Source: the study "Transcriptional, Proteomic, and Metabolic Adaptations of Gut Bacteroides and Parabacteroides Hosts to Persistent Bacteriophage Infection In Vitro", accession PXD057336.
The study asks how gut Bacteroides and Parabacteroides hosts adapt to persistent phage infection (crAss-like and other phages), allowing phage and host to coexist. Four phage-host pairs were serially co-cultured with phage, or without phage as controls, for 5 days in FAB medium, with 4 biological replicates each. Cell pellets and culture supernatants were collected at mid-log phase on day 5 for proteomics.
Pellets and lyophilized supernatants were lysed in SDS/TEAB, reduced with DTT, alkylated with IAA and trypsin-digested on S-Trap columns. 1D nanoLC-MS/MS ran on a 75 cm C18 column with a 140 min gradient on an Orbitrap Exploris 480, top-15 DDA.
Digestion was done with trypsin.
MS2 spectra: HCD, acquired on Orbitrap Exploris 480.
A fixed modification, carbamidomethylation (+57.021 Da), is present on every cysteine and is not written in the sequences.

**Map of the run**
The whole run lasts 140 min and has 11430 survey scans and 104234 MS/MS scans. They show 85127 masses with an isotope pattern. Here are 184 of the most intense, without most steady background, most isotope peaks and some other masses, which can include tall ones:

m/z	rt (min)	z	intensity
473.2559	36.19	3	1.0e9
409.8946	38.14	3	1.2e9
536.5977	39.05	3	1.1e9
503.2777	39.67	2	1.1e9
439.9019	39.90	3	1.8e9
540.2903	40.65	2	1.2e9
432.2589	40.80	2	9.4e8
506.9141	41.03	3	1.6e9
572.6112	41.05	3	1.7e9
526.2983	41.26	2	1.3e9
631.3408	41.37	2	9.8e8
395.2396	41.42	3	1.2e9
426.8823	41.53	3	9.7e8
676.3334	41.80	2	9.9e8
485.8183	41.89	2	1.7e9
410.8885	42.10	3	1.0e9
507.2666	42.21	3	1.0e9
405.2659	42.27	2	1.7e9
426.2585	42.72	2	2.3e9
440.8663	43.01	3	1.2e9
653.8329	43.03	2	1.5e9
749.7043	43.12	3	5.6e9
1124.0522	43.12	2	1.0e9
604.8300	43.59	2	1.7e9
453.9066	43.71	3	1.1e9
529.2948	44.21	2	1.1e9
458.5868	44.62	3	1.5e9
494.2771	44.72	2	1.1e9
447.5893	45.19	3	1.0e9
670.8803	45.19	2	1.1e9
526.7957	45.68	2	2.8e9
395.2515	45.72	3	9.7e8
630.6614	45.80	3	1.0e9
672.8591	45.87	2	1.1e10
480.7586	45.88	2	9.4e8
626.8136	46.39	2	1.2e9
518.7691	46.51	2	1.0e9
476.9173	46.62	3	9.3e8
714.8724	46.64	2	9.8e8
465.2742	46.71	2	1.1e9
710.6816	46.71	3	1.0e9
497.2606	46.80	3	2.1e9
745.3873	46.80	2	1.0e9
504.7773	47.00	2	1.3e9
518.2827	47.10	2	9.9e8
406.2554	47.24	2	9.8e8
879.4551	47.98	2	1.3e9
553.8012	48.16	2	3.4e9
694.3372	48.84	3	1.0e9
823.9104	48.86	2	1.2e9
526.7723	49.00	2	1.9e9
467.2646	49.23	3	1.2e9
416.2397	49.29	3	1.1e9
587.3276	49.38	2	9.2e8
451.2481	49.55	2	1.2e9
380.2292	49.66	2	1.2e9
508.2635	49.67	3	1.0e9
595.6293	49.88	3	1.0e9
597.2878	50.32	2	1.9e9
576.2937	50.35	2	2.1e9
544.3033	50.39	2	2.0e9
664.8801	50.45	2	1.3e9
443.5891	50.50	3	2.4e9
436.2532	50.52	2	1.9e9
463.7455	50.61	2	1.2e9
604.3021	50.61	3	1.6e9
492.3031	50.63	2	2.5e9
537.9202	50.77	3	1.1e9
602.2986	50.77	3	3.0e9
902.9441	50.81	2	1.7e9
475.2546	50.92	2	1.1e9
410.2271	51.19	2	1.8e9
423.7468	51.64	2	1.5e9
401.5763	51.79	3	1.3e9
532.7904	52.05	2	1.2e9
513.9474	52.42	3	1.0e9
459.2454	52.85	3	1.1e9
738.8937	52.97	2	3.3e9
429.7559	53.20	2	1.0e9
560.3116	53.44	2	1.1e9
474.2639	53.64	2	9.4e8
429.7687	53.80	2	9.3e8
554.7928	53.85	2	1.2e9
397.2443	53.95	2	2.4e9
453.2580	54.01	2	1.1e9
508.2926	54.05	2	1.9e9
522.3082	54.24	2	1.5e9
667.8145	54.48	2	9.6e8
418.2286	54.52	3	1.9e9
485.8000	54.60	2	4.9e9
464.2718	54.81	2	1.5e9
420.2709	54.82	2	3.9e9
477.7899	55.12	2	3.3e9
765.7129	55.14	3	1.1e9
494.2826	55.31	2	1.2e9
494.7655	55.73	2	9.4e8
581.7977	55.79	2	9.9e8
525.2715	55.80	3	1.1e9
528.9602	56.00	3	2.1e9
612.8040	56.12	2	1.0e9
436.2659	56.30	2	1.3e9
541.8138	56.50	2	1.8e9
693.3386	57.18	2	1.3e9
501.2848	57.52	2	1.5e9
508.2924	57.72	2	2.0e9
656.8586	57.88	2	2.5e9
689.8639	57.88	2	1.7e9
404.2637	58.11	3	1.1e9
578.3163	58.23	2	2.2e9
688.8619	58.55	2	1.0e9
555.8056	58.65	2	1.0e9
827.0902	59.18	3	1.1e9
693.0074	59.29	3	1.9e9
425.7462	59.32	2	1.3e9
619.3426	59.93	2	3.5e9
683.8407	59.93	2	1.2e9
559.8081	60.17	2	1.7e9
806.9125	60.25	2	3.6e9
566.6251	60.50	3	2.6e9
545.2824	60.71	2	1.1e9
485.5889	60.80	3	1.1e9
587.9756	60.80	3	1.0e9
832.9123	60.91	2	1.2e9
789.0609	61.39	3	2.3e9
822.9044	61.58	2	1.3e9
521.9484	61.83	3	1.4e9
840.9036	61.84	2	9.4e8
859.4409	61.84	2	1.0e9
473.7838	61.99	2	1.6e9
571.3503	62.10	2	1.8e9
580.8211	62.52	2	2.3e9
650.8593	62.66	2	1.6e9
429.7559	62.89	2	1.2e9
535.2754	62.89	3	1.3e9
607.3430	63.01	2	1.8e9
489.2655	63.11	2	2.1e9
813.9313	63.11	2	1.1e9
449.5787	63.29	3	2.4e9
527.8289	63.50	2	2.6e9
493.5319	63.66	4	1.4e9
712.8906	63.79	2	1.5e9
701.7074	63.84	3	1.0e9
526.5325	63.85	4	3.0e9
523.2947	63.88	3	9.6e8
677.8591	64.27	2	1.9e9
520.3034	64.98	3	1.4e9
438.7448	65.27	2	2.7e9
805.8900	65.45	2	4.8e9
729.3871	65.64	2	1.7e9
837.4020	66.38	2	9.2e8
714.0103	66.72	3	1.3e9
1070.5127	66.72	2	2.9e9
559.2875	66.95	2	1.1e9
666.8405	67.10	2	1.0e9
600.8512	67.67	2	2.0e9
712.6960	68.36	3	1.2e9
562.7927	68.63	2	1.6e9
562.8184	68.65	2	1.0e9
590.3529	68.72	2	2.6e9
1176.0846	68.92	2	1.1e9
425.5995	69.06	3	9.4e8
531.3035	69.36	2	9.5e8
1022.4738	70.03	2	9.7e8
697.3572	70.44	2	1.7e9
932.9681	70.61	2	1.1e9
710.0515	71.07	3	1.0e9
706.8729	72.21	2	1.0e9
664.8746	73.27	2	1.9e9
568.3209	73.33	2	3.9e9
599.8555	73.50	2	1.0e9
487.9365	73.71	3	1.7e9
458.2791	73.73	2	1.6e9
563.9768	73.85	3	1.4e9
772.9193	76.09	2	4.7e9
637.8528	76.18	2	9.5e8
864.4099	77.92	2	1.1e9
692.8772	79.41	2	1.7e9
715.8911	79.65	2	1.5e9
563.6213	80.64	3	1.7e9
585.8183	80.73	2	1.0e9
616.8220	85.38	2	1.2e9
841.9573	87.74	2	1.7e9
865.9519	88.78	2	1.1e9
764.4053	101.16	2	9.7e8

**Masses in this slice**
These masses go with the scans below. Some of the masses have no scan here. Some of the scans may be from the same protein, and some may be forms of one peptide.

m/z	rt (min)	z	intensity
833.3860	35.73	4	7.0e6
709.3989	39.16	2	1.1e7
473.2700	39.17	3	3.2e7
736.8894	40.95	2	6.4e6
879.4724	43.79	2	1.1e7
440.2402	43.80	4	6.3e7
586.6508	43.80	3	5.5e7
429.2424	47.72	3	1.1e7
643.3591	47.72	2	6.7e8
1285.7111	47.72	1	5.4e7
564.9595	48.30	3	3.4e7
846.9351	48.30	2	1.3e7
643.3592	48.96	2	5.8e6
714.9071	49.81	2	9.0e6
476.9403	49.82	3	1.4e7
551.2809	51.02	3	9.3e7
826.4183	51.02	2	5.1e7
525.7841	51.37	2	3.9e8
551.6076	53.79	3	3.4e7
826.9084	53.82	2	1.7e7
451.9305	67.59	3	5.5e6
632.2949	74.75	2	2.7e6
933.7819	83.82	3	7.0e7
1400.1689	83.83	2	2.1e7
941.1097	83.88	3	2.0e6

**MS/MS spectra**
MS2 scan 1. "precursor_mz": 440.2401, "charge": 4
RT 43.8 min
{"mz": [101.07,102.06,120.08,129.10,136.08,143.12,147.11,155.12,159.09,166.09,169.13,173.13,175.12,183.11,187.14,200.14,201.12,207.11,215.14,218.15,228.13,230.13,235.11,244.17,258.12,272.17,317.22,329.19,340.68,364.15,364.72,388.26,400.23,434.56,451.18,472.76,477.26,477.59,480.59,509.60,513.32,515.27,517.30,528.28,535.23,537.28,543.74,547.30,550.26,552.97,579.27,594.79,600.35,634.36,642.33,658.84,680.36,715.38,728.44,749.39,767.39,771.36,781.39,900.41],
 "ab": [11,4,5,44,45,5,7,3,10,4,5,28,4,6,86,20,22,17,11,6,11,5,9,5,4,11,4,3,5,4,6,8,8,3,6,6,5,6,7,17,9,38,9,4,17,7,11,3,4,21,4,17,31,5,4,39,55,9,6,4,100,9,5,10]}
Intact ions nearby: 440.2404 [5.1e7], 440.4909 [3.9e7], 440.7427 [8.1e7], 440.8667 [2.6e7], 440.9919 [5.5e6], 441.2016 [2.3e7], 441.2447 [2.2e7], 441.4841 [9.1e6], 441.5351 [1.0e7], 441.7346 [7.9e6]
Call: TLNLKDESEKSIQPR
Match confidence: 99%
Other possibilities: nothing close
Source protein: YncE family protein (DWX27_21230, A0A415N7L1, Bacteroides intestinalis)
Assignments: 187.14 (a2), 658.84 (y11^2), 515.27 (y13^3), 600.35 (y5), 552.97 (y14^3), 594.79 (y10^2), 101.07 (imm. Q), 215.14 (b2), 272.17 (y2), 715.38 (y12^2), 513.32 (y4), 400.23 (y3), 537.28 (y9^2), 364.72 (y6^2), 477.59 (y12^3 isotope), 472.76 (y8^2), 728.44 (y6), 477.26 (y12^3), 528.28 (y9-18^2), 175.12 (y1), 102.06 (imm. E)
Likely co-fragmented peptide: ISYEAVAK (2+), giving 147.11 (y1), 201.12 (b2), 218.15 (y2), 317.22 (y3), 388.26 (y4), 517.30 (y5), 680.36 (y6), 767.39 (y7)

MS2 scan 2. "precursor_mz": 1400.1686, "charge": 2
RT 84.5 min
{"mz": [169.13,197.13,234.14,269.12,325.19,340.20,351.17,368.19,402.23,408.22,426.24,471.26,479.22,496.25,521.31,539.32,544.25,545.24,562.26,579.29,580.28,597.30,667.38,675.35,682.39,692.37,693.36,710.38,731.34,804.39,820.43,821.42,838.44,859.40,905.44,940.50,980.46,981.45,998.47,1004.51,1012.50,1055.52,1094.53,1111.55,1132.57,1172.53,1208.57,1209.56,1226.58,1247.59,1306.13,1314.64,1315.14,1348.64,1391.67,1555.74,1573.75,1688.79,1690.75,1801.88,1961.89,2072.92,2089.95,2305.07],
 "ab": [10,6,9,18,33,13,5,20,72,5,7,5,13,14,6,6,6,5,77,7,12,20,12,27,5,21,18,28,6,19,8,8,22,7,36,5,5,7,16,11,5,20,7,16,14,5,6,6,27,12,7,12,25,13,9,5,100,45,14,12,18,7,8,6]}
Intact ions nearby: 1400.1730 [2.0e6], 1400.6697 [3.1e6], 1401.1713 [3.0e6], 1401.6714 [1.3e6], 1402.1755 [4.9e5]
Call: GNPVQTLQCIDPQTDQVTEICPASK
Match confidence: 99%
Other possibilities: nothing close
Source protein: YncE family protein (DWX27_21230, A0A415N7L1, Bacteroides intestinalis)
Assignments: 1573.75 (y14), 562.26 (y5), 402.23 (y4), 1688.79 (y15), 905.44 (y8), 325.19 (int PVQ), 710.38 (b7), 1226.58 (b11), 675.35 (y6), 1315.14 (y23^2 isotope), 838.44 (b8), 692.37 (b7-18), 597.30 (b6), 368.19 (b4), 804.39 (y7), 269.12 (b3), 1961.89 (y17), 1111.55 (b10), 998.47 (b9), 1132.57 (y10), 496.25 (b5), 340.20 (a4), 1348.64 (y12), 479.22 (b5-17), 1801.88 (y16), 667.38 (int PVQTLQ), 580.28 (b6-17), 1247.59 (y11), 1314.64 (y23^2), 1004.51 (y9), 169.13 (int PV-28), 1391.67 (precursor-17^2), 234.14 (y2), 2089.95 (y18), 820.43 (b8-18), 821.42 (b8-17), 426.24 (int PVQT), 1306.13 (y23-17^2), 579.29 (b6-18), 1094.53 (b10-17), 2072.92 (y18-17), 981.45 (y17^2), 539.32 (int PVQTL), 1209.56 (b11-17), 1208.57 (b11-18), 544.25 (y5-18), 197.13 (int PV), 682.39 (a7), 545.24 (y5-17), 351.17 (b4-17), 980.46 (b9-18), 471.26 (int QTLQ), 1555.74 (y14-18)

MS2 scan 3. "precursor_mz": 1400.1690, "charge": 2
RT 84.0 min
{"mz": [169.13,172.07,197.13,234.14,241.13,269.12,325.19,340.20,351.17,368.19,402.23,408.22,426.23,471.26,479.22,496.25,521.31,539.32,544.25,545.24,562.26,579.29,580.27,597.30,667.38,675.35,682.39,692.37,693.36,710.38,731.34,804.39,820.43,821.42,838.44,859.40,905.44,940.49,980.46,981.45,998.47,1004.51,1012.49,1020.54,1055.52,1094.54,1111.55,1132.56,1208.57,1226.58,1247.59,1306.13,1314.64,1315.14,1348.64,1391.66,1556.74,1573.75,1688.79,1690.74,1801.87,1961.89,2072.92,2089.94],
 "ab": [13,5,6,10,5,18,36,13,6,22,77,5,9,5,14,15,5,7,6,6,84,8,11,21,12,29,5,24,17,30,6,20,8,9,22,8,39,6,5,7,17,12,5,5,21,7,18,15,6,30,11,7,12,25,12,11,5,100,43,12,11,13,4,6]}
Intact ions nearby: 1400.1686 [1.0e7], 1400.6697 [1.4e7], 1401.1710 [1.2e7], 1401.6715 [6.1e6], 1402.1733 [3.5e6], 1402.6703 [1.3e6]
The same precursor as scan 2 and at about the same time. Shared peaks include that scan's y12, y14, y15, y16, y17, y17^2, y18 and y23^2.
Call: GNPVQTLQCIDPQTDQVTEICPASK
Match confidence: 99%
Other possibilities: nothing close
Source protein: YncE family protein (DWX27_21230, A0A415N7L1, Bacteroides intestinalis)
Assignments: 1573.75 (y14), 562.26 (y5), 402.23 (y4), 1688.79 (y15), 905.44 (y8), 325.19 (int PVQ), 710.38 (b7), 1226.58 (b11), 675.35 (y6), 1315.14 (y23^2 isotope), 692.37 (b7-18), 838.44 (b8), 368.19 (b4), 597.30 (b6), 804.39 (y7), 1111.55 (b10), 269.12 (b3), 998.47 (b9), 496.25 (b5), 1132.56 (y10), 479.22 (b5-17), 340.20 (a4), 169.13 (int PV-28), 1961.89 (y17), 667.38 (int PVQTLQ), 1348.64 (y12), 1314.64 (y23^2), 1004.51 (y9), 580.27 (b6-17), 1247.59 (y11), 1801.87 (y16), 1391.66 (precursor-17^2), 234.14 (y2), 821.42 (b8-17), 426.23 (int PVQT), 820.43 (b8-18), 579.29 (b6-18), 1094.54 (b10-17), 539.32 (int PVQTL), 981.45 (y17^2), 1306.13 (y23-17^2), 544.25 (y5-18), 197.13 (int PV), 545.24 (y5-17), 1208.57 (b11-18), 2089.94 (y18), 351.17 (b4-17), 682.39 (a7), 172.07 (b2), 471.26 (int QTLQ), 1556.74 (y14-17), 241.13 (a3), 980.46 (b9-18), 2072.92 (y18-17)

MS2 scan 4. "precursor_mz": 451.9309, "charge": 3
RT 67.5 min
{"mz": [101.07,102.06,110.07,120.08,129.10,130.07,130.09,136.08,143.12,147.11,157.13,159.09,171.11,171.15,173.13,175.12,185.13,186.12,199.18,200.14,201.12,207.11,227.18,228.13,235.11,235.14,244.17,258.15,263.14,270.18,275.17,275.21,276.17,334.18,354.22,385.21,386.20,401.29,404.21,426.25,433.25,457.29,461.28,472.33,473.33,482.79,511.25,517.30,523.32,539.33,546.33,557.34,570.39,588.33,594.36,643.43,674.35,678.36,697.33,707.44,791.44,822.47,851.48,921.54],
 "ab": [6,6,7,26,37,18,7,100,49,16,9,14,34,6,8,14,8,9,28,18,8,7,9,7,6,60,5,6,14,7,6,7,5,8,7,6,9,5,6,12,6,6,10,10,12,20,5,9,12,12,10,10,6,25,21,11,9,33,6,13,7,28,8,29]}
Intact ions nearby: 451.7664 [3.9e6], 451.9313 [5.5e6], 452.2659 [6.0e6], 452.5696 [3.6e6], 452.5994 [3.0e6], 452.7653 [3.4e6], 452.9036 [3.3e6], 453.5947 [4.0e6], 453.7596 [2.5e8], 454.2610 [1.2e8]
Call: YVAVVDIATFKK
Match confidence: 99%
Other possibilities: nothing close
Source protein: YncE family protein (DWX27_21230, A0A415N7L1, Bacteroides intestinalis)
Assignments: 136.08 (imm. Y), 235.14 (a2), 129.10 (y1-18), 921.54 (y8), 822.47 (y7), 120.08 (imm. F), 594.36 (y5), 147.11 (y1), 263.14 (b2), 707.44 (y6), 523.32 (y4), 546.33 (y10^2), 461.28 (y8^2), 334.18 (b3), 130.09 (y1-17), 275.21 (y2), 270.18 (int VAV), 385.21 (int AVVD), 433.25 (b4)
Likely co-fragmented peptide: APEVNWAAIEQK (3+), giving 275.17 (y2), 404.21 (y3), 517.30 (y4), 588.33 (y5), 697.33 (b6)

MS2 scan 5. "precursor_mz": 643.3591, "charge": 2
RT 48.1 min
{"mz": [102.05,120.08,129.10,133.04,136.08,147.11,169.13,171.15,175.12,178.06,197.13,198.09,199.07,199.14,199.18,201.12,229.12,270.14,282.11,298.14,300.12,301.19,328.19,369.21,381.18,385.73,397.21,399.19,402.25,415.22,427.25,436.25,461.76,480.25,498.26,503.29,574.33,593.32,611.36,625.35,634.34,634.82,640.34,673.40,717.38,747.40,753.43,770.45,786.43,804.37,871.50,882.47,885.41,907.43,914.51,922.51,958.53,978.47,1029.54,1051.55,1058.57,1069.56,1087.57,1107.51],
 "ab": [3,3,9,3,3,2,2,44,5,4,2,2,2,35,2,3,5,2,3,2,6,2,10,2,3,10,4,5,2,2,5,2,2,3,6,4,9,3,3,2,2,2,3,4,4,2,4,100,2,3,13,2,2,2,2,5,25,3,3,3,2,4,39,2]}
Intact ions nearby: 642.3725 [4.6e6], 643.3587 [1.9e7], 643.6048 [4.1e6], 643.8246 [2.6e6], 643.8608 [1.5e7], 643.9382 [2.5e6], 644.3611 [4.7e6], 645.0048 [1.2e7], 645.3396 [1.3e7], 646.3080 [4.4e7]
Call: VVESTPVATAGVR
Match confidence: 99%
Other possibilities: nothing close
Source protein: SPOR domain-containing protein (DWX27_06445, A0A3E4ILP4, Bacteroides intestinalis)
Assignments: 770.45 (y8), 171.15 (a2), 1087.57 (y11), 199.14 (b2), 958.53 (y10), 871.50 (y9), 385.73 (y8^2), 328.19 (b3), 574.33 (y6), 498.26 (b5-18), 229.12 (int VE), 427.25 (y9-18^2), 175.12 (y1), 503.29 (y5), 397.21 (b4-18), 753.43 (y8-17), 673.40 (y7), 1069.56 (y11-18), 102.05 (imm. E), 201.12 (int VE-28), 402.25 (y4), 436.25 (y9^2), 169.13 (int PV-28), 369.21 (int TPVA), 415.22 (b4), 197.13 (int PV)

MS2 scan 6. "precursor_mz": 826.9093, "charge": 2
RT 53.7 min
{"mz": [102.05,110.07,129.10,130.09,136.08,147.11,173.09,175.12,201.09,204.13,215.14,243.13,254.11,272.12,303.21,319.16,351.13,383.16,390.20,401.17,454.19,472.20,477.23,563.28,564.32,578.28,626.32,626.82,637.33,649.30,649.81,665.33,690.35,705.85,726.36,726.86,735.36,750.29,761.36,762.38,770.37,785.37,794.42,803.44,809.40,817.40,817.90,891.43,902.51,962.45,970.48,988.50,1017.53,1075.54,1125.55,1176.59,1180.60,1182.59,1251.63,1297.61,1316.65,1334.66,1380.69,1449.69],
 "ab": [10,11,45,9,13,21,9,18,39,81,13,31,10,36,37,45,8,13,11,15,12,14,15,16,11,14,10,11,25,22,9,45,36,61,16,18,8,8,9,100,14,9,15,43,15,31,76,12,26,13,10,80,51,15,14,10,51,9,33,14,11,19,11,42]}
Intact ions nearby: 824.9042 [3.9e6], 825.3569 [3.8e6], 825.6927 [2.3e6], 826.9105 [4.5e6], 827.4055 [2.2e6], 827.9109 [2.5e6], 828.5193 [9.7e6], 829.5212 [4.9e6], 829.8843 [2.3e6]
Call: IEIGDHPEALTSAN(deam)GK
Match confidence: 99%
Other possibilities: nothing close
Source protein: YncE family protein (DWX27_21230, A0A415N7L1, Bacteroides intestinalis)
Assignments: 762.38 (b7), 204.13 (y2), 988.50 (y10), 817.90 (precursor-18^2), 705.85 (y14^2), 129.10 (y1-18), 319.16 (y3), 665.33 (b6), 1449.69 (b14), 201.09 (int EA), 243.13 (b2), 637.33 (a6), 649.30 (y13^2), 147.11 (y1), 1334.66 (b13), 563.28 (y11^2), 1075.54 (b10), 477.23 (y5), 578.28 (y6), 1125.55 (y11), 770.37 (y15^2), 1297.61 (y13), 215.14 (a2), 962.45 (b9), 891.43 (b8), 390.20 (y4), 1316.65 (b13-18), 110.07 (imm. H), 970.48 (y10-18), 102.05 (imm. E), 1176.59 (b11), 173.09 (int EA-28), 130.09 (y1-17), 761.36 (y15-18^2)

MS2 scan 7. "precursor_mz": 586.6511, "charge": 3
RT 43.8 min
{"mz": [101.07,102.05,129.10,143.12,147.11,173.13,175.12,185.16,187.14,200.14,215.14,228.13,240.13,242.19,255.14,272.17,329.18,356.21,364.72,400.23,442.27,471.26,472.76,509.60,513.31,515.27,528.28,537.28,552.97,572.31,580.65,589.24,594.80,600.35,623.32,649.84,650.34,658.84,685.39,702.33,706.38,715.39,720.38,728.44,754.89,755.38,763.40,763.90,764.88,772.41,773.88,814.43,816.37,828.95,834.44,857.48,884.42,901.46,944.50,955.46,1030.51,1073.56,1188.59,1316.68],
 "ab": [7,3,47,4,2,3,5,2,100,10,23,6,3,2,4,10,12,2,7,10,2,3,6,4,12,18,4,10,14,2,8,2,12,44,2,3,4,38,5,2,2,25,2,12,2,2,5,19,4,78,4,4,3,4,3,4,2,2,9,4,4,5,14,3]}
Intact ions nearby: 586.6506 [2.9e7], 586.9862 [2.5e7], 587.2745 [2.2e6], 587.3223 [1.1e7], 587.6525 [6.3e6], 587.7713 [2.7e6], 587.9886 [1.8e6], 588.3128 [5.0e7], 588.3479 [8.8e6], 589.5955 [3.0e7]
The same neutral mass as scan 1, in a different charge state and at about the same time. Shared peaks include scan 1's y6^2, y8^2, y9^2, y10^2, y11^2, y12^2, y13^3 and y14^3.
Call: TLNLKDESEKSIQPR
Match confidence: 99%
Other possibilities: nothing close
Source protein: YncE family protein (DWX27_21230, A0A415N7L1, Bacteroides intestinalis)
Assignments: 187.14 (a2), 772.41 (y13^2), 600.35 (y5), 658.84 (y11^2), 715.39 (y12^2), 215.14 (b2), 763.90 (y13-17^2), 515.27 (y13^3), 1188.59 (y10), 552.97 (y14^3), 728.44 (y6), 329.18 (b3), 594.80 (y10^2), 513.31 (y4), 272.17 (y2), 200.14 (int LN-28), 400.23 (y3), 537.28 (y9^2), 580.65 (precursor-18^3), 364.72 (y6^2), 101.07 (imm. Q), 228.13 (int LN), 472.76 (y8^2), 763.40 (y13-18^2), 1073.56 (y9), 685.39 (b6), 175.12 (y1), 828.95 (y14^2), 528.28 (y9-18^2), 857.48 (y7), 255.14 (y2-17), 1030.51 (b9), 650.34 (y11-17^2), 814.43 (b7), 102.05 (imm. E), 1316.68 (y11), 649.84 (y11-18^2), 471.26 (int NLKD), 442.27 (b4), 623.32 (b11^2), 242.19 (int LK), 356.21 (y6-17^2), 706.38 (y12-18^2), 901.46 (b8)

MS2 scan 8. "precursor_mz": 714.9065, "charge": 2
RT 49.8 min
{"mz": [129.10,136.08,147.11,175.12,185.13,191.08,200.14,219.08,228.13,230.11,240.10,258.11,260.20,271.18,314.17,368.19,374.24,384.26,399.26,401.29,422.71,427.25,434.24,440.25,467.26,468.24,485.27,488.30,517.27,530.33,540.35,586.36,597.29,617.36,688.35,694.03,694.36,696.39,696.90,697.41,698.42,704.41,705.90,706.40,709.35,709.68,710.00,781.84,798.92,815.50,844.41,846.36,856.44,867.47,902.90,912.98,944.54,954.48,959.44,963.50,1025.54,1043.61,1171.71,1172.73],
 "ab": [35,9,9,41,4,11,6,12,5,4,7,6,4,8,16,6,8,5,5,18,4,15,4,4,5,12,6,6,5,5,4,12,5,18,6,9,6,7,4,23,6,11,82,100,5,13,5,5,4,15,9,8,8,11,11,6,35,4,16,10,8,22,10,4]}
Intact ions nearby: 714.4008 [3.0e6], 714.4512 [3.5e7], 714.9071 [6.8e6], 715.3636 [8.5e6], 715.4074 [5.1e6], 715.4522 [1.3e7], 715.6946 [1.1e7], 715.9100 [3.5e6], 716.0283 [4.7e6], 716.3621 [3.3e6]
Call: QEKVEVVSGVGGLK
Match confidence: 99%
Other possibilities: nothing close
Source protein: SPOR domain-containing protein (DWX27_06445, A0A3E4ILP4, Bacteroides intestinalis)
Assignments: 706.40 (precursor-17^2), 705.90 (precursor-18^2), 129.10 (y1-18), 944.54 (y10), 1043.61 (y11), 617.36 (y7), 815.50 (y9), 427.25 (int VEVV), 586.36 (y12^2), 468.24 (b4-17), 1171.71 (y12), 147.11 (y1), 374.24 (y4), 240.10 (b2-18), 698.42 (y8-18), 368.19 (b3-18), 258.11 (b2), 485.27 (b4), 228.13 (int GGL), 530.33 (y6), 597.29 (b5-17), 467.26 (b4-18), 260.20 (y2), 230.11 (a2)

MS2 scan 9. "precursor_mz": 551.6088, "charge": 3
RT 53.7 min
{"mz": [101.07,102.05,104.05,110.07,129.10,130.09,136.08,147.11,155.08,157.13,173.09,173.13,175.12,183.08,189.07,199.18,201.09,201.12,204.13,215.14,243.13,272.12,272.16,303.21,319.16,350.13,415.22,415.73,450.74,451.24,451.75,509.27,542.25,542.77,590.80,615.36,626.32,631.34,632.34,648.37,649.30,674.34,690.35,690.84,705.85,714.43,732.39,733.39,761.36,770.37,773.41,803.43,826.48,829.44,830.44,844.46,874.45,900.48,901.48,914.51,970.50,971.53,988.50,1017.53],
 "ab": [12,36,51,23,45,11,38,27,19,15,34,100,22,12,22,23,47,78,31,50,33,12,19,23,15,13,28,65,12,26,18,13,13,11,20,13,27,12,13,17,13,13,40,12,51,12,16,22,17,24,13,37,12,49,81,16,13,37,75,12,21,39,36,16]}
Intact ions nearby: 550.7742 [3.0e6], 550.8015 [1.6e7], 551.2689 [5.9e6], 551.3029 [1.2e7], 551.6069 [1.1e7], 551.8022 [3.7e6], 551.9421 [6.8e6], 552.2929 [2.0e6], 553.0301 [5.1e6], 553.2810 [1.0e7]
The same neutral mass as scan 6, at another charge and at about the same time. Recurring here: that scan's b2, y1, y2, y3, y10, y13^2, y14^2 and y15^2.
Call: IEIGDHPEALTSAN(deam)GK
Match confidence: 90%
Other possibilities: nothing close
Source protein: YncE family protein (DWX27_21230, A0A415N7L1, Bacteroides intestinalis)
Assignments: 705.85 (y14^2), 215.14 (a2), 129.10 (y1-18), 102.05 (imm. E), 988.50 (y10), 243.13 (b2), 204.13 (y2), 147.11 (y1), 770.37 (y15^2), 110.07 (imm. H), 761.36 (y15-18^2), 319.16 (y3), 649.30 (y13^2), 130.09 (y1-17)
Likely co-fragmented peptide: EAAEAYDVLSNADKR (3+), giving 175.12 (y1), 201.09 (b2), 272.12 (b3), 303.21 (y2), 690.35 (y6), 803.43 (y7), 1017.53 (y9)

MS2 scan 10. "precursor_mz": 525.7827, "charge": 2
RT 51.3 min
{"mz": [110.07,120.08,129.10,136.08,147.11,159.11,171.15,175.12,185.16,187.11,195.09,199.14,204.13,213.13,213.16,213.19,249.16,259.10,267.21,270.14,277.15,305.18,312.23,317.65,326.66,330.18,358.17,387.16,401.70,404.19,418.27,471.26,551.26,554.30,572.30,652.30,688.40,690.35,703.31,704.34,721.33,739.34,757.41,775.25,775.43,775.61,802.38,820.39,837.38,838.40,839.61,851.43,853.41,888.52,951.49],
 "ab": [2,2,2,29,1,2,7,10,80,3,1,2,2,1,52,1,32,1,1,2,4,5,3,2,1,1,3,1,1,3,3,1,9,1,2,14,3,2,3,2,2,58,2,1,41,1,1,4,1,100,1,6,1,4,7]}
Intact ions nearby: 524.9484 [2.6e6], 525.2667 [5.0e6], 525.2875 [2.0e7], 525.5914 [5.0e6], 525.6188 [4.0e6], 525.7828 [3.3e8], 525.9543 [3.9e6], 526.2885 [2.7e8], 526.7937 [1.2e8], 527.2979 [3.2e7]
Call: VIVSTFNDR
Match confidence: 99%
Other possibilities: nothing close
Source protein: SPOR domain-containing protein (DWX27_06445, A0A3E4ILP4, Bacteroides intestinalis)
Assignments: 838.40 (y7), 185.16 (a2), 739.34 (y6), 213.16 (b2), 652.30 (y5), 175.12 (y1), 551.26 (y4), 951.49 (y8), 820.39 (y7-18), 312.23 (b3), 187.11 (int VS), 404.19 (y3), 120.08 (imm. F), 159.11 (int VS-28), 317.65 (y5-18^2), 721.33 (y6-18), 387.16 (y3-17), 326.66 (y5^2)
Likely co-fragmented peptide: YISGNVLTGK (2+), giving 147.11 (y1), 204.13 (y2), 277.15 (b2), 305.18 (y3), 418.27 (y4), 688.40 (y7), 775.43 (y8), 888.52 (y9)

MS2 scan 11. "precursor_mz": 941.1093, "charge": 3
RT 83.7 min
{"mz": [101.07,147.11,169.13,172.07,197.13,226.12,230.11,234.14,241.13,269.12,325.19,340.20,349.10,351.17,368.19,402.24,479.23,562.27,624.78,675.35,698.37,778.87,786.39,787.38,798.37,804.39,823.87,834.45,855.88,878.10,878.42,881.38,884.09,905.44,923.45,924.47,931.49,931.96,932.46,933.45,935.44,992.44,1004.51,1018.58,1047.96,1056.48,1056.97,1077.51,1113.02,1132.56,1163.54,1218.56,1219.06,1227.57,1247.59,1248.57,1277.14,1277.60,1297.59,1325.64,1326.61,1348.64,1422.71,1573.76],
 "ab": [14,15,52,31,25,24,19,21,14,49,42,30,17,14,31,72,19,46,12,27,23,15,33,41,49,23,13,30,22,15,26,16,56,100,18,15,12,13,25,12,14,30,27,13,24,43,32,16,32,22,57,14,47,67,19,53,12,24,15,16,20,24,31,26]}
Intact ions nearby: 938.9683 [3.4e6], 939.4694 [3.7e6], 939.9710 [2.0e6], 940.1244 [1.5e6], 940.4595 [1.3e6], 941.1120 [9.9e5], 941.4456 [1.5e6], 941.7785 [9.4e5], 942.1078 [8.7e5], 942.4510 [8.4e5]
Compared with scan 3, this peptide measures about 21.98 Da heavier. The peaks in common include scan 3's y6, y7, y8, y9, y10, y11, y12 and y14. Moved by the same mass, divided by the ion's charge: scan 3's b11 to 1248.57, y17^2 to 992.44, y23^2 to 1325.64.
Call: GNPVQTLQCIDPQTDQVTEICPASK plus a sodium ion in place of a proton (+21.982 Da), site not determined
Match confidence: 90%
Other possibilities: nothing close
Source protein: YncE family protein (DWX27_21230, A0A415N7L1, Bacteroides intestinalis)
Assignments: 905.44 (y8), 402.24 (y4), 1227.57 (y21^2), 1163.54 (y20^2), 884.09 (y23^3), 1248.57 (b11), 169.13 (int PV-28), 269.12 (b3), 1219.06 (y21-17^2), 562.27 (y5), 1056.48 (y18^2), 325.19 (int PVQ), 787.38 (y14^2), 786.39 (y7-18), 1113.02 (y19^2), 172.07 (b2), 368.19 (b4), 992.44 (y17^2), 340.20 (a4), 1004.51 (y9), 675.35 (y6), 1573.76 (y14), 197.13 (int PV), 226.12 (int PQ), 1348.64 (y12), 1047.96 (y18-17^2), 804.39 (y7), 1132.56 (y10), 855.88 (y15^2), 234.14 (y2), 1247.59 (y11), 230.11 (int QT), 479.23 (b5-17), 1325.64 (y23^2), 778.87 (y14-17^2), 147.11 (y1), 351.17 (b4-17), 101.07 (imm. Q), 241.13 (a3), 1218.56 (y21-18^2), 935.44 (precursor-17^3)

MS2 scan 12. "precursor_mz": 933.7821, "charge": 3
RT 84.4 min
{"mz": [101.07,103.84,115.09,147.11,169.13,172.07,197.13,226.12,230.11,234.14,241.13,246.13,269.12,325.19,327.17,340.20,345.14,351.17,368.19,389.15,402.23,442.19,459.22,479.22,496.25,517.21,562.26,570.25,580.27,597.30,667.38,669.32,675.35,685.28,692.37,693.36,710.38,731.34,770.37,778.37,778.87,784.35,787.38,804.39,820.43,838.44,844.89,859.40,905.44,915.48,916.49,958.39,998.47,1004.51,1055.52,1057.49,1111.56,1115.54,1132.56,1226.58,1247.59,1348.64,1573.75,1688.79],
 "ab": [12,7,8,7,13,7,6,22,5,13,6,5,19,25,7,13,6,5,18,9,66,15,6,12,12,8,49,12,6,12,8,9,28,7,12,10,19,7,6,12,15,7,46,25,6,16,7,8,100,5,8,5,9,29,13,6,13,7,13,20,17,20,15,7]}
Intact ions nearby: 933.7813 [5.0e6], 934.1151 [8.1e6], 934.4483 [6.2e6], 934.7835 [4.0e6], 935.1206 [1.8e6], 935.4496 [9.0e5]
Same neutral mass as scan 3, in a different charge state and at about the same time. The peaks in common include scan 3's y7, y8, y9, y10, y11, y12, y14 and y15.
Call: GNPVQTLQCIDPQTDQVTEICPASK
Match confidence: 99%
Other possibilities: nothing close
Source protein: YncE family protein (DWX27_21230, A0A415N7L1, Bacteroides intestinalis)
Assignments: 905.44 (y8), 402.23 (y4), 562.26 (y5), 787.38 (y14^2), 1004.51 (y9), 675.35 (y6), 804.39 (y7), 325.19 (int PVQ), 226.12 (int PQ), 1348.64 (y12), 1226.58 (b11), 710.38 (b7), 269.12 (b3), 368.19 (b4), 1247.59 (y11), 838.44 (b8), 1573.75 (y14), 778.87 (y14-17^2), 442.19 (int DPQT), 1132.56 (y10), 169.13 (int PV-28), 340.20 (a4), 1111.56 (b10), 234.14 (y2), 692.37 (b7-18), 597.30 (b6), 101.07 (imm. Q), 778.37 (y14-18^2), 570.25 (int PQTDQ), 496.25 (b5), 479.22 (b5-17), 693.36 (b7-17), 669.32 (int PQTDQV), 998.47 (b9), 389.15 (int CID), 667.38 (int PVQTLQ), 517.21 (int QCID), 327.17 (int PQT), 172.07 (b2), 1688.79 (y15), 147.11 (y1), 844.89 (y15^2), 1115.54 (y10-17), 197.13 (int PV), 345.14 (int QTD), 820.43 (b8-18), 580.27 (b6-17), 241.13 (a3), 230.11 (int QT), 351.17 (b4-17)

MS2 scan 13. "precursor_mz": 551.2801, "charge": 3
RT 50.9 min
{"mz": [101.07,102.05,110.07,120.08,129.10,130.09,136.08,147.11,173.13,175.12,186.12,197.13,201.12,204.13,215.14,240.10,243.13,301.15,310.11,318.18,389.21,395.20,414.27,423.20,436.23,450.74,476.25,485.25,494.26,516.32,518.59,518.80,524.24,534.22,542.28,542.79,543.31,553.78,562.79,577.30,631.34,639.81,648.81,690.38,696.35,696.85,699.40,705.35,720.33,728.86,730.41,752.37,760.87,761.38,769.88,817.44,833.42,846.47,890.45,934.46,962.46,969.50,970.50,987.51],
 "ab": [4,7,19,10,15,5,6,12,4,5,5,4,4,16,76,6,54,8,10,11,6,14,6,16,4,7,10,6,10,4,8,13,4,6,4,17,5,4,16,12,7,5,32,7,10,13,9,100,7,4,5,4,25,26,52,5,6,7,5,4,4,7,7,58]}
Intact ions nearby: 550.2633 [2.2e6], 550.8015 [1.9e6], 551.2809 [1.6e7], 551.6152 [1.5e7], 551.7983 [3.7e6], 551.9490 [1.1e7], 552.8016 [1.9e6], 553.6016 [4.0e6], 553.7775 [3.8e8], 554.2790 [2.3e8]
Against scan 6, this peptide measures about 0.99 Da lighter. The peaks in common include scan 6's b2, b9, y1 and y2. Moved by the same mass: scan 6's y3 to 318.18, y4 to 389.21, y5 to 476.25, y6 to 577.30, y10 to 987.51.
Call: IEIGDHPEALTSANGK
Match confidence: 99%
Other possibilities: nothing close
Source protein: YncE family protein (DWX27_21230, A0A415N7L1, Bacteroides intestinalis)
Assignments: 705.35 (y14^2), 215.14 (a2), 987.51 (y10), 243.13 (b2), 769.88 (y15^2), 648.81 (y13^2), 761.38 (y15-18^2 isotope), 760.87 (y15-18^2), 110.07 (imm. H), 204.13 (y2), 423.20 (int IGDH), 562.79 (y11^2), 129.10 (y1-18), 696.85 (y14-17^2), 147.11 (y1), 577.30 (y6), 318.18 (y3), 476.25 (y5), 494.26 (y10^2), 696.35 (y14-18^2), 310.11 (int GDH), 301.15 (y3-17), 970.50 (y10-18 isotope), 969.50 (y10-18), 102.05 (imm. E), 690.38 (y7), 389.21 (y4), 485.25 (y10-18^2), 186.12 (y2-18), 639.81 (y13-18^2), 130.09 (y1-17), 890.45 (y9), 553.78 (y11-18^2), 934.46 (a9), 962.46 (b9)
Likely co-fragmented peptide: QQFGVEPAVK (2+), giving 414.27 (y4), 543.31 (y5), 699.40 (y7), 846.47 (y8)

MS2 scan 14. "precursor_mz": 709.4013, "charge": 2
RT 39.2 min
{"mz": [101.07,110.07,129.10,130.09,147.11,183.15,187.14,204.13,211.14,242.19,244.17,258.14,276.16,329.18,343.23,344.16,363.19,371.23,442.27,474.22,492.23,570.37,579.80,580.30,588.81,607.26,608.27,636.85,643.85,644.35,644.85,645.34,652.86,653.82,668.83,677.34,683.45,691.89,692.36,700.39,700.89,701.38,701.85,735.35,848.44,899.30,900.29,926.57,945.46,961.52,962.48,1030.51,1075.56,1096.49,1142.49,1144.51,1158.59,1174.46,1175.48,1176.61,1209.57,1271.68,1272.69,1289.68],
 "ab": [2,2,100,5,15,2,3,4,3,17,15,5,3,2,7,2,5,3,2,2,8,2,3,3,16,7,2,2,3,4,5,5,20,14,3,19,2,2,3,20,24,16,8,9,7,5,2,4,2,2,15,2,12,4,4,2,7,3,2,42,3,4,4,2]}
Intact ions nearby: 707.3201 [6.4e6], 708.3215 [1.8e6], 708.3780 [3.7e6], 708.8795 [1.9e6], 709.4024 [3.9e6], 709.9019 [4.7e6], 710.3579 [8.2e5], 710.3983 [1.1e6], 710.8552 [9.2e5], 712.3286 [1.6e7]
Call: IKTLNLKDESEK
Match confidence: 99%
Other possibilities: nothing close
Source protein: YncE family protein (DWX27_21230, A0A415N7L1, Bacteroides intestinalis)
Assignments: 129.10 (y1-18), 1176.61 (y10), 700.89 (precursor-18^2 isotope), 652.86 (y11^2), 700.39 (precursor-18^2), 242.19 (b2), 588.81 (y10^2), 962.48 (y8), 147.11 (y1), 1075.56 (y9), 735.35 (y6), 492.23 (y4), 607.26 (y5), 343.23 (b3), 848.44 (y7), 363.19 (y3), 130.09 (y1-17), 258.14 (y2-18), 644.85 (y11-18^2 2nd isotope), 1272.69 (b11 isotope), 1271.68 (b11), 644.35 (y11-18^2 isotope), 926.57 (b8), 643.85 (y11-18^2), 580.30 (y10-17^2), 579.80 (y10-18^2), 945.46 (y8-17), 442.27 (int TLNL), 329.18 (int TLN), 570.37 (b5), 474.22 (y4-18)

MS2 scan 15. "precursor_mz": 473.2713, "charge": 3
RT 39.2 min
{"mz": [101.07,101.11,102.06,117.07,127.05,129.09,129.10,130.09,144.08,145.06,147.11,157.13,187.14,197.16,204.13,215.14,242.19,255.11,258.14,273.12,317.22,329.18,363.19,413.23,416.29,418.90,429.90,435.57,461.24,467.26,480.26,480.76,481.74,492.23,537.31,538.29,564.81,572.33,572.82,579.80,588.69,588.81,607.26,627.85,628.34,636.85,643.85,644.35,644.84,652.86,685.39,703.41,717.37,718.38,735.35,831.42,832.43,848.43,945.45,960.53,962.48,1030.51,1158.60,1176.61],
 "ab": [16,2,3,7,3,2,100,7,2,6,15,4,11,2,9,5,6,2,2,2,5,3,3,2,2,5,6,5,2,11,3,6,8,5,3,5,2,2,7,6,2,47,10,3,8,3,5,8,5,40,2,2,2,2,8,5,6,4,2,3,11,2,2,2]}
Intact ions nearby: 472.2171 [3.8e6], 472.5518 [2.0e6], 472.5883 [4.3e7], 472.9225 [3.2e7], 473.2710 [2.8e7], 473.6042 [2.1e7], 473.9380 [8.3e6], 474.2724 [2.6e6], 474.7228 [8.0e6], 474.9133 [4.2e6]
The same neutral mass as scan 14, in a different charge state and at about the same time. Recurring here: scan 14's y4, y5, y6, y7, y8, y10, y10^2 and y11^2.
Call: IKTLNLKDESEK
Match confidence: 90%
Other possibilities: nothing close
Source protein: YncE family protein (DWX27_21230, A0A415N7L1, Bacteroides intestinalis)
Assignments: 129.10 (y1-18), 588.81 (y10^2), 652.86 (y11^2), 147.11 (y1), 187.14 (int TL-28), 962.48 (y8), 467.26 (precursor-18^3), 607.26 (y5), 481.74 (y8^2), 644.35 (y11-18^2 isotope), 735.35 (y6), 130.09 (y1-17), 242.19 (b2), 579.80 (y10-18^2), 643.85 (y11-18^2), 492.23 (y4), 435.57 (y11^3), 538.29 (y9^2), 215.14 (int TL), 848.43 (y7), 329.18 (int TLN), 102.06 (imm. E), 363.19 (y3), 1176.61 (y10), 258.14 (y2-18), 945.45 (y8-17), 1158.60 (y10-18), 101.11 (imm. K)

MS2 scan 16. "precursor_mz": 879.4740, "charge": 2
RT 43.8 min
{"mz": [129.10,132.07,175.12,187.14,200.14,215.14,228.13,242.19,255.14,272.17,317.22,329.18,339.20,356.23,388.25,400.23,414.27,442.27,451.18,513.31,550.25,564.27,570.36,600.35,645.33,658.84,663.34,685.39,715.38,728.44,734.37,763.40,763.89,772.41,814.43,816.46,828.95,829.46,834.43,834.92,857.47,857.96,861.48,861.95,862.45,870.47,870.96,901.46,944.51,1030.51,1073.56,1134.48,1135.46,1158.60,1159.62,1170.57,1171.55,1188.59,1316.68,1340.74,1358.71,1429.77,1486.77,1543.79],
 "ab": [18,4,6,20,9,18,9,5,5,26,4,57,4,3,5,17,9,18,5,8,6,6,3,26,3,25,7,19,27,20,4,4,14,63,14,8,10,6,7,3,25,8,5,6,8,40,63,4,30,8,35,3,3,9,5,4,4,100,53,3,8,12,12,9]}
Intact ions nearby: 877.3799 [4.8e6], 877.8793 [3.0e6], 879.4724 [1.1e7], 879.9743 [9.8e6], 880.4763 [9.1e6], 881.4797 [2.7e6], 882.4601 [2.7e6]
Same neutral mass as scan 7, at another charge and at about the same time. Shared peaks include that scan's y6, y9, y10, y11, y11^2, y12^2, y13^2 and y14^2.
Call: TLNLKDESEKSIQPR
Match confidence: 99%
Other possibilities: nothing close
Source protein: YncE family protein (DWX27_21230, A0A415N7L1, Bacteroides intestinalis)
Assignments: 1188.59 (y10), 870.96 (precursor-17^2), 772.41 (y13^2), 329.18 (b3), 1316.68 (y11), 870.47 (precursor-18^2), 1073.56 (y9), 944.51 (y8), 715.38 (y12^2), 272.17 (y2), 600.35 (y5), 658.84 (y11^2), 728.44 (y6), 187.14 (a2), 685.39 (b6), 442.27 (b4), 215.14 (b2), 400.23 (y3), 814.43 (b7), 763.89 (y13-17^2), 1486.77 (b13), 1429.77 (y12), 828.95 (y14^2), 414.27 (a4), 1543.79 (y13), 1158.60 (b10), 228.13 (int LN), 200.14 (int LN-28), 1030.51 (b9), 1358.71 (b12), 513.31 (y4), 175.12 (y1), 242.19 (int LK), 255.14 (y2-17), 763.40 (y13-18^2), 339.20 (int IQP), 1170.57 (y10-18), 1171.55 (y10-17), 901.46 (b8), 356.23 (int NLK), 570.36 (b5)

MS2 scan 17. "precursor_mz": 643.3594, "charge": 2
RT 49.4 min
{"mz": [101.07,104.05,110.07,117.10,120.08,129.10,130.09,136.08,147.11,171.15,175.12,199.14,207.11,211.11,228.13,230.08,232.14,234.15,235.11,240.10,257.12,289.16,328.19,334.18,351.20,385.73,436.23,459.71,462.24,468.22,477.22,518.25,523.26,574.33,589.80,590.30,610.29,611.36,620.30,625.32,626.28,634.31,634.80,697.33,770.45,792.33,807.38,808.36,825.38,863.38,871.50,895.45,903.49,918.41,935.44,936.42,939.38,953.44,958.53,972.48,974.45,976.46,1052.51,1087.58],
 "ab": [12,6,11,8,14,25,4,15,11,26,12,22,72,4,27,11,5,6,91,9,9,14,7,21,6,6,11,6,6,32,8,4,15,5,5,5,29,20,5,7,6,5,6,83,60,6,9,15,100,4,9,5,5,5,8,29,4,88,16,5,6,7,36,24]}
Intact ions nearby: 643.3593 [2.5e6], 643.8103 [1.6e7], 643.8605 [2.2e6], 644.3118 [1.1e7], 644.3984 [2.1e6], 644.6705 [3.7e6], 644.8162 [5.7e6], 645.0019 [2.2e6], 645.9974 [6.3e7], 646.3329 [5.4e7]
The same precursor as scan 5. Recurring here: that scan's b3, y1, y6, y8, y8^2, y9, y10 and y11.
Call: VVESTPVATAGVR
Match confidence: 99%
Other possibilities: nothing close
Source protein: SPOR domain-containing protein (DWX27_06445, A0A3E4ILP4, Bacteroides intestinalis)
Assignments: 770.45 (y8), 171.15 (a2), 1087.58 (y11), 199.14 (b2), 958.53 (y10), 175.12 (y1), 871.50 (y9), 328.19 (b3), 385.73 (y8^2), 574.33 (y6)
Likely co-fragmented peptide: SFVQQSSSFGGR (2+), giving 232.14 (y2), 235.11 (b2), 334.18 (b3), 436.23 (y4), 462.24 (b4), 523.26 (y5), 590.30 (b5), 610.29 (y6), 697.33 (y7), 825.38 (y8), 953.44 (y9), 1052.51 (y10)

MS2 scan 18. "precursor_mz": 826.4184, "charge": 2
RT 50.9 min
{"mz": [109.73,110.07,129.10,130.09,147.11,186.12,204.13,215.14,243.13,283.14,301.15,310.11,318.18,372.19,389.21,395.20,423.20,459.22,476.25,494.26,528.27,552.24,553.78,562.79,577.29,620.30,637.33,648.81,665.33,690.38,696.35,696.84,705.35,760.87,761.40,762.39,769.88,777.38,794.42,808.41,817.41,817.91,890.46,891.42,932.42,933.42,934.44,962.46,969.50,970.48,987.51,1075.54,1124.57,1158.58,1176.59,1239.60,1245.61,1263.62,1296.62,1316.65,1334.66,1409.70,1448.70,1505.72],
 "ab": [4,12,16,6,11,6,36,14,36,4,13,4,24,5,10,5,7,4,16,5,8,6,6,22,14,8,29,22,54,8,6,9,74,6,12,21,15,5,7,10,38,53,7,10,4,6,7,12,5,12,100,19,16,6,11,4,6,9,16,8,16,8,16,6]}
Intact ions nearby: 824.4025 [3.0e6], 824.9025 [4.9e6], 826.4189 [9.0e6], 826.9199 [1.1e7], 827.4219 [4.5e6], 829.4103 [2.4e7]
The same neutral mass as scan 13, at another charge and at about the same time. Recurring here: that scan's y7, y9, y10, y10^2, y11^2, y13^2, y14^2 and y15^2.
Call: IEIGDHPEALTSANGK
Match confidence: 99%
Other possibilities: nothing close
Source protein: YncE family protein (DWX27_21230, A0A415N7L1, Bacteroides intestinalis)
Assignments: 987.51 (y10), 705.35 (y14^2), 665.33 (b6), 817.91 (precursor-17^2), 817.41 (precursor-18^2), 243.13 (b2), 204.13 (y2), 637.33 (a6), 318.18 (y3), 648.81 (y13^2), 562.79 (y11^2), 1075.54 (b10), 1296.62 (y13), 1448.70 (b14), 476.25 (y5), 1334.66 (b13), 129.10 (y1-18), 1124.57 (y11), 769.88 (y15^2), 577.29 (y6), 215.14 (a2), 301.15 (y3-17), 962.46 (b9), 110.07 (imm. H), 970.48 (y10-17), 1176.59 (b11), 147.11 (y1), 389.21 (y4), 891.42 (b8), 1263.62 (b12), 696.84 (y14-17^2), 1316.65 (b13-18), 1409.70 (y14), 690.38 (y7), 620.30 (y12^2), 528.27 (b5), 890.46 (y9), 423.20 (int IGDH), 1158.58 (b11-18), 1505.72 (b15), 696.35 (y14-18^2), 760.87 (y15-18^2), 1245.61 (b12-18), 130.09 (y1-17), 186.12 (y2-18), 553.78 (y11-18^2), 969.50 (y10-18), 372.19 (y4-17), 494.26 (y10^2), 310.11 (int GDH), 1239.60 (y12), 459.22 (y5-17)

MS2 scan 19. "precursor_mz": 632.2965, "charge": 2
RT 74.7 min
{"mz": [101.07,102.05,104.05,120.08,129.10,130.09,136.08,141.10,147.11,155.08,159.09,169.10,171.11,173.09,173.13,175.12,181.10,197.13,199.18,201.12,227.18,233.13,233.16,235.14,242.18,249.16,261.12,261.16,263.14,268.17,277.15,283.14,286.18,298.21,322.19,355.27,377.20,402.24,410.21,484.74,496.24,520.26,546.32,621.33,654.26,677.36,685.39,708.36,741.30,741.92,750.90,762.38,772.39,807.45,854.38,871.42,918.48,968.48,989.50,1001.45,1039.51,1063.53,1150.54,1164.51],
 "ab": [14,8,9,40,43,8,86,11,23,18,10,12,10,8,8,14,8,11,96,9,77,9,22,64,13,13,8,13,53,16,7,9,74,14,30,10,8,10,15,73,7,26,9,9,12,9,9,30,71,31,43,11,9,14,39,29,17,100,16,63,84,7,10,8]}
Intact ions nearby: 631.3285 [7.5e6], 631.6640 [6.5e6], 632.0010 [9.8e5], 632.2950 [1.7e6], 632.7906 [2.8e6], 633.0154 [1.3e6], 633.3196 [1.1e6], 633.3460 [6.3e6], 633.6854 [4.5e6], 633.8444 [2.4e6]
Call: VYFISCGDFR
Match confidence: 99%
Other possibilities: nothing close
Source protein: YncE family protein (DWX27_21230, A0A415N7L1, Bacteroides intestinalis)
Assignments: 136.08 (imm. Y), 741.30 (y6), 235.14 (a2), 1001.45 (y8), 263.14 (b2), 120.08 (imm. F), 854.38 (y7), 322.19 (y2), 410.21 (b3), 175.12 (y1), 654.26 (y5), 1164.51 (y9)

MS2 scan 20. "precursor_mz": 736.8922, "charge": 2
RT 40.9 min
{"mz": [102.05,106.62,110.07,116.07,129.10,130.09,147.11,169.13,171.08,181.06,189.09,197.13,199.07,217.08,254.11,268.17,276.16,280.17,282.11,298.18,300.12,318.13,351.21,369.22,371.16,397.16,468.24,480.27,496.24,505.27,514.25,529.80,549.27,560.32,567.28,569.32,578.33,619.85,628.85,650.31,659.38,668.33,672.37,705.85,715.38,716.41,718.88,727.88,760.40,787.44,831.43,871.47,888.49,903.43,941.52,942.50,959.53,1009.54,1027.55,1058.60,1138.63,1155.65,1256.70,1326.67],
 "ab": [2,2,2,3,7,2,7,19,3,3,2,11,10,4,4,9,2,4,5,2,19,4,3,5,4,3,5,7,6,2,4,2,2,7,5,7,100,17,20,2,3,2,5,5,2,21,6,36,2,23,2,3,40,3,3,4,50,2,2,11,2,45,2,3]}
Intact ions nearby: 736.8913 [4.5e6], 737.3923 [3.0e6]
Call: ESTPVATAGVRQEK
Match confidence: 99%
Other possibilities: nothing close
Source protein: SPOR domain-containing protein (DWX27_06445, A0A3E4ILP4, Bacteroides intestinalis)
Assignments: 578.33 (y11^2), 959.53 (y9), 1155.65 (y11), 888.49 (y8), 727.88 (precursor-18^2), 787.44 (y7), 716.41 (y6), 628.85 (y12^2), 300.12 (b3-18), 169.13 (int PV-28), 619.85 (y12-18^2), 1058.60 (y10), 197.13 (int PV), 199.07 (b2-18), 268.17 (int PVA), 129.10 (y1-18), 147.11 (y1), 480.27 (y9^2), 569.32 (y11-18^2), 560.32 (y4), 496.24 (b5-18), 672.37 (y13^2), 567.28 (b6-18), 217.08 (b2), 318.13 (b3), 942.50 (y9-17), 280.17 (int TPV-18), 514.25 (b5), 1326.67 (b13), 659.38 (y5), 941.52 (y9-18), 871.47 (y8-17), 1138.63 (y11-17), 668.33 (b7-18), 130.09 (y1-17), 529.80 (y10^2), 189.09 (a2), 1256.70 (y12), 102.05 (a1), 298.18 (int TPV), 276.16 (y2)

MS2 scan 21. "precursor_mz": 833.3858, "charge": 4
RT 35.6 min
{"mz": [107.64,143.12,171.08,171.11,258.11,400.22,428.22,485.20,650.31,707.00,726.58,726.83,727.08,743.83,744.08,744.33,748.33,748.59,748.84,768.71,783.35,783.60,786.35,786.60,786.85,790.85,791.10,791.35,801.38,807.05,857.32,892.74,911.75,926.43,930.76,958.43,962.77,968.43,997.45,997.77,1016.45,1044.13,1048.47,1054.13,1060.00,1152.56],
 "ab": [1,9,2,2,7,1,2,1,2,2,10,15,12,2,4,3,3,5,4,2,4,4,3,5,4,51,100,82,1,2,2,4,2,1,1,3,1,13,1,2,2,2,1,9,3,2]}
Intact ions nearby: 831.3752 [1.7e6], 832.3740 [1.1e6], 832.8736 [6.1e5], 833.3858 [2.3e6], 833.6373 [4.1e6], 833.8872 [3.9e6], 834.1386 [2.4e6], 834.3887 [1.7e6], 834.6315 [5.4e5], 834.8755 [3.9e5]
Call: unassigned

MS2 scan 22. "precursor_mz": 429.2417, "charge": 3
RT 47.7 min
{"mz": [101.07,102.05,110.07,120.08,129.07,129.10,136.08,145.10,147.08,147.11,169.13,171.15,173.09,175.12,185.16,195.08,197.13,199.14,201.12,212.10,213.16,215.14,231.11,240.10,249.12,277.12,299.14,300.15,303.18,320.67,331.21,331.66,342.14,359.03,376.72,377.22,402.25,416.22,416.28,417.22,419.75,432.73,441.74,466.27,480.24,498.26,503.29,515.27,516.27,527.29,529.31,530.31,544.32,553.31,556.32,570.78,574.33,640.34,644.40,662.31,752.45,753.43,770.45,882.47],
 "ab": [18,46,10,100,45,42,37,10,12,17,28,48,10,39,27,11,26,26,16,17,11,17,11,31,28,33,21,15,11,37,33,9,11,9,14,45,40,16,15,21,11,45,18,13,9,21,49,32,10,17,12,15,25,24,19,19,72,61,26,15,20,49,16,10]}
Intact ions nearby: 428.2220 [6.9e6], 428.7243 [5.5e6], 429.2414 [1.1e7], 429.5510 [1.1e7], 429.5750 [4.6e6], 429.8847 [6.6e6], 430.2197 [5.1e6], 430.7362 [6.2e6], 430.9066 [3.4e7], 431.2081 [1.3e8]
The same neutral mass as scan 5, at another charge and at about the same time. The peaks in common include scan 5's b2, y1, y4, y5, y6 and y8.
Call: VVESTPVATAGVR
Match confidence: 99%
Other possibilities: nothing close
Source protein: SPOR domain-containing protein (DWX27_06445, A0A3E4ILP4, Bacteroides intestinalis)
Assignments: 574.33 (y6), 503.29 (y5), 753.43 (y8-17), 171.15 (a2), 102.05 (imm. E), 377.22 (y8-17^2), 402.25 (y4), 175.12 (y1), 331.21 (y3), 199.14 (b2), 498.26 (b5-18), 752.45 (y8-18), 556.32 (y6-18), 770.45 (y8), 376.72 (y8-18^2), 516.27 (b5)

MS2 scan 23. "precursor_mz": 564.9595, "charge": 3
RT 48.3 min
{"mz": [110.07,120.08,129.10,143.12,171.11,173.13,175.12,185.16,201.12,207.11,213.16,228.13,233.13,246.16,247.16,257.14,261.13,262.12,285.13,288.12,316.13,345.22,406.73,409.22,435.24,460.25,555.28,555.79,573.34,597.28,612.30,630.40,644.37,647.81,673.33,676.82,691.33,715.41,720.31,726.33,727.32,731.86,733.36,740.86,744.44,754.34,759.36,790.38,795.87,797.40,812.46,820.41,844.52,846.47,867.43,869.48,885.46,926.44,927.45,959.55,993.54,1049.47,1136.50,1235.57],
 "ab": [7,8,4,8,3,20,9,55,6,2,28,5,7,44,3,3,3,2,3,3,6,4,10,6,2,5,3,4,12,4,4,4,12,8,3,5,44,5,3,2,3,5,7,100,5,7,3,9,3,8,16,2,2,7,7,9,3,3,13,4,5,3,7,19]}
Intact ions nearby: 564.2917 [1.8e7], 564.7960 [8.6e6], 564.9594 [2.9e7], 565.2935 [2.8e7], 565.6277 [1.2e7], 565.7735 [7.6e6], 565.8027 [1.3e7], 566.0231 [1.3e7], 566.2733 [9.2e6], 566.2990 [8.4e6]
Relative to scan 10, this peptide measures about 642.31 Da heavier. Recurring here: scan 10's b2 and y1. Moved by the same mass, divided by the ion's charge: scan 10's y5^2 to 647.81 (y12^2 here).
Call: VIVSTFNDRASAADAR
Match confidence: 99%
Other possibilities: nothing close
Source protein: SPOR domain-containing protein (DWX27_06445, A0A3E4ILP4, Bacteroides intestinalis)
Assignments: 740.86 (y14^2), 185.16 (a2), 691.33 (y13^2), 246.16 (y2), 213.16 (b2), 175.12 (y1), 120.08 (imm. F), 797.40 (y15^2), 647.81 (y12^2), 409.22 (y8^2), 731.86 (y14-18^2), 597.28 (y11^2), 262.12 (int FN)

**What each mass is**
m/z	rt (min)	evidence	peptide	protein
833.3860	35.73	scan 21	unlabelled	-
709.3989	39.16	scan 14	IKTLNLKDESEK	YncE family protein (A0A415N7L1)
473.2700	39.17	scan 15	IKTLNLKDESEK	YncE family protein (A0A415N7L1)
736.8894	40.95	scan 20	ESTPVATAGVRQEK	SPOR domain-containing protein (A0A3E4ILP4)
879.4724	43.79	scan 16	TLNLKDESEKSIQPR	YncE family protein (A0A415N7L1)
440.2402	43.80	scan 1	TLNLKDESEKSIQPR	YncE family protein (A0A415N7L1)
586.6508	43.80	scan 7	TLNLKDESEKSIQPR	YncE family protein (A0A415N7L1)
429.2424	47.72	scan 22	VVESTPVATAGVR	SPOR domain-containing protein (A0A3E4ILP4)
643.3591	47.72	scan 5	VVESTPVATAGVR	SPOR domain-containing protein (A0A3E4ILP4)
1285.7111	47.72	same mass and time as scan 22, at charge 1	VVESTPVATAGVR	SPOR domain-containing protein (A0A3E4ILP4)
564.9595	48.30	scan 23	VIVSTFNDRASAADAR	SPOR domain-containing protein (A0A3E4ILP4)
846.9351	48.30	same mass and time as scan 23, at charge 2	VIVSTFNDRASAADAR	SPOR domain-containing protein (A0A3E4ILP4)
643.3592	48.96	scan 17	VVESTPVATAGVR	SPOR domain-containing protein (A0A3E4ILP4)
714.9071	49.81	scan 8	QEKVEVVSGVGGLK	SPOR domain-containing protein (A0A3E4ILP4)
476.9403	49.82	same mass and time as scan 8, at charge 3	QEKVEVVSGVGGLK	SPOR domain-containing protein (A0A3E4ILP4)
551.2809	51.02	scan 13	IEIGDHPEALTSANGK	YncE family protein (A0A415N7L1)
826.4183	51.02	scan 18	IEIGDHPEALTSANGK	YncE family protein (A0A415N7L1)
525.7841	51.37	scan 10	VIVSTFNDR	SPOR domain-containing protein (A0A3E4ILP4)
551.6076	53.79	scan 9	IEIGDHPEALTSAN(deam)GK	YncE family protein (A0A415N7L1)
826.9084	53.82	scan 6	IEIGDHPEALTSAN(deam)GK	YncE family protein (A0A415N7L1)
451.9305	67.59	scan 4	YVAVVDIATFKK	YncE family protein (A0A415N7L1)
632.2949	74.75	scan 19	VYFISCGDFR	YncE family protein (A0A415N7L1)
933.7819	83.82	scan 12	GNPVQTLQCIDPQTDQVTEICPASK	YncE family protein (A0A415N7L1)
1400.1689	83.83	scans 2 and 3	GNPVQTLQCIDPQTDQVTEICPASK	YncE family protein (A0A415N7L1)
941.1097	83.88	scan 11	GNPVQTLQCIDPQTDQVTEICPASK plus a sodium ion in place of a proton (+21.982 Da), site not determined	YncE family protein (A0A415N7L1)

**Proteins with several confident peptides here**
- Scans 1, 2, 3, 4, 6, 7, 9, 11, 12, 13, 14, 15, 16, 18 and 19: 6 peptides of YncE family protein (DWX27_21230, A0A415N7L1, Bacteroides intestinalis). These scans cover residues 112-128, 160-175, 191-202 and 224-258 of its 356 residues.
- Scans 5, 8, 10, 17, 20, 22 and 23: 5 peptides of SPOR domain-containing protein (DWX27_06445, A0A3E4ILP4, Bacteroides intestinalis). These scans cover residues 62-88 and 130-145 of its 168 residues.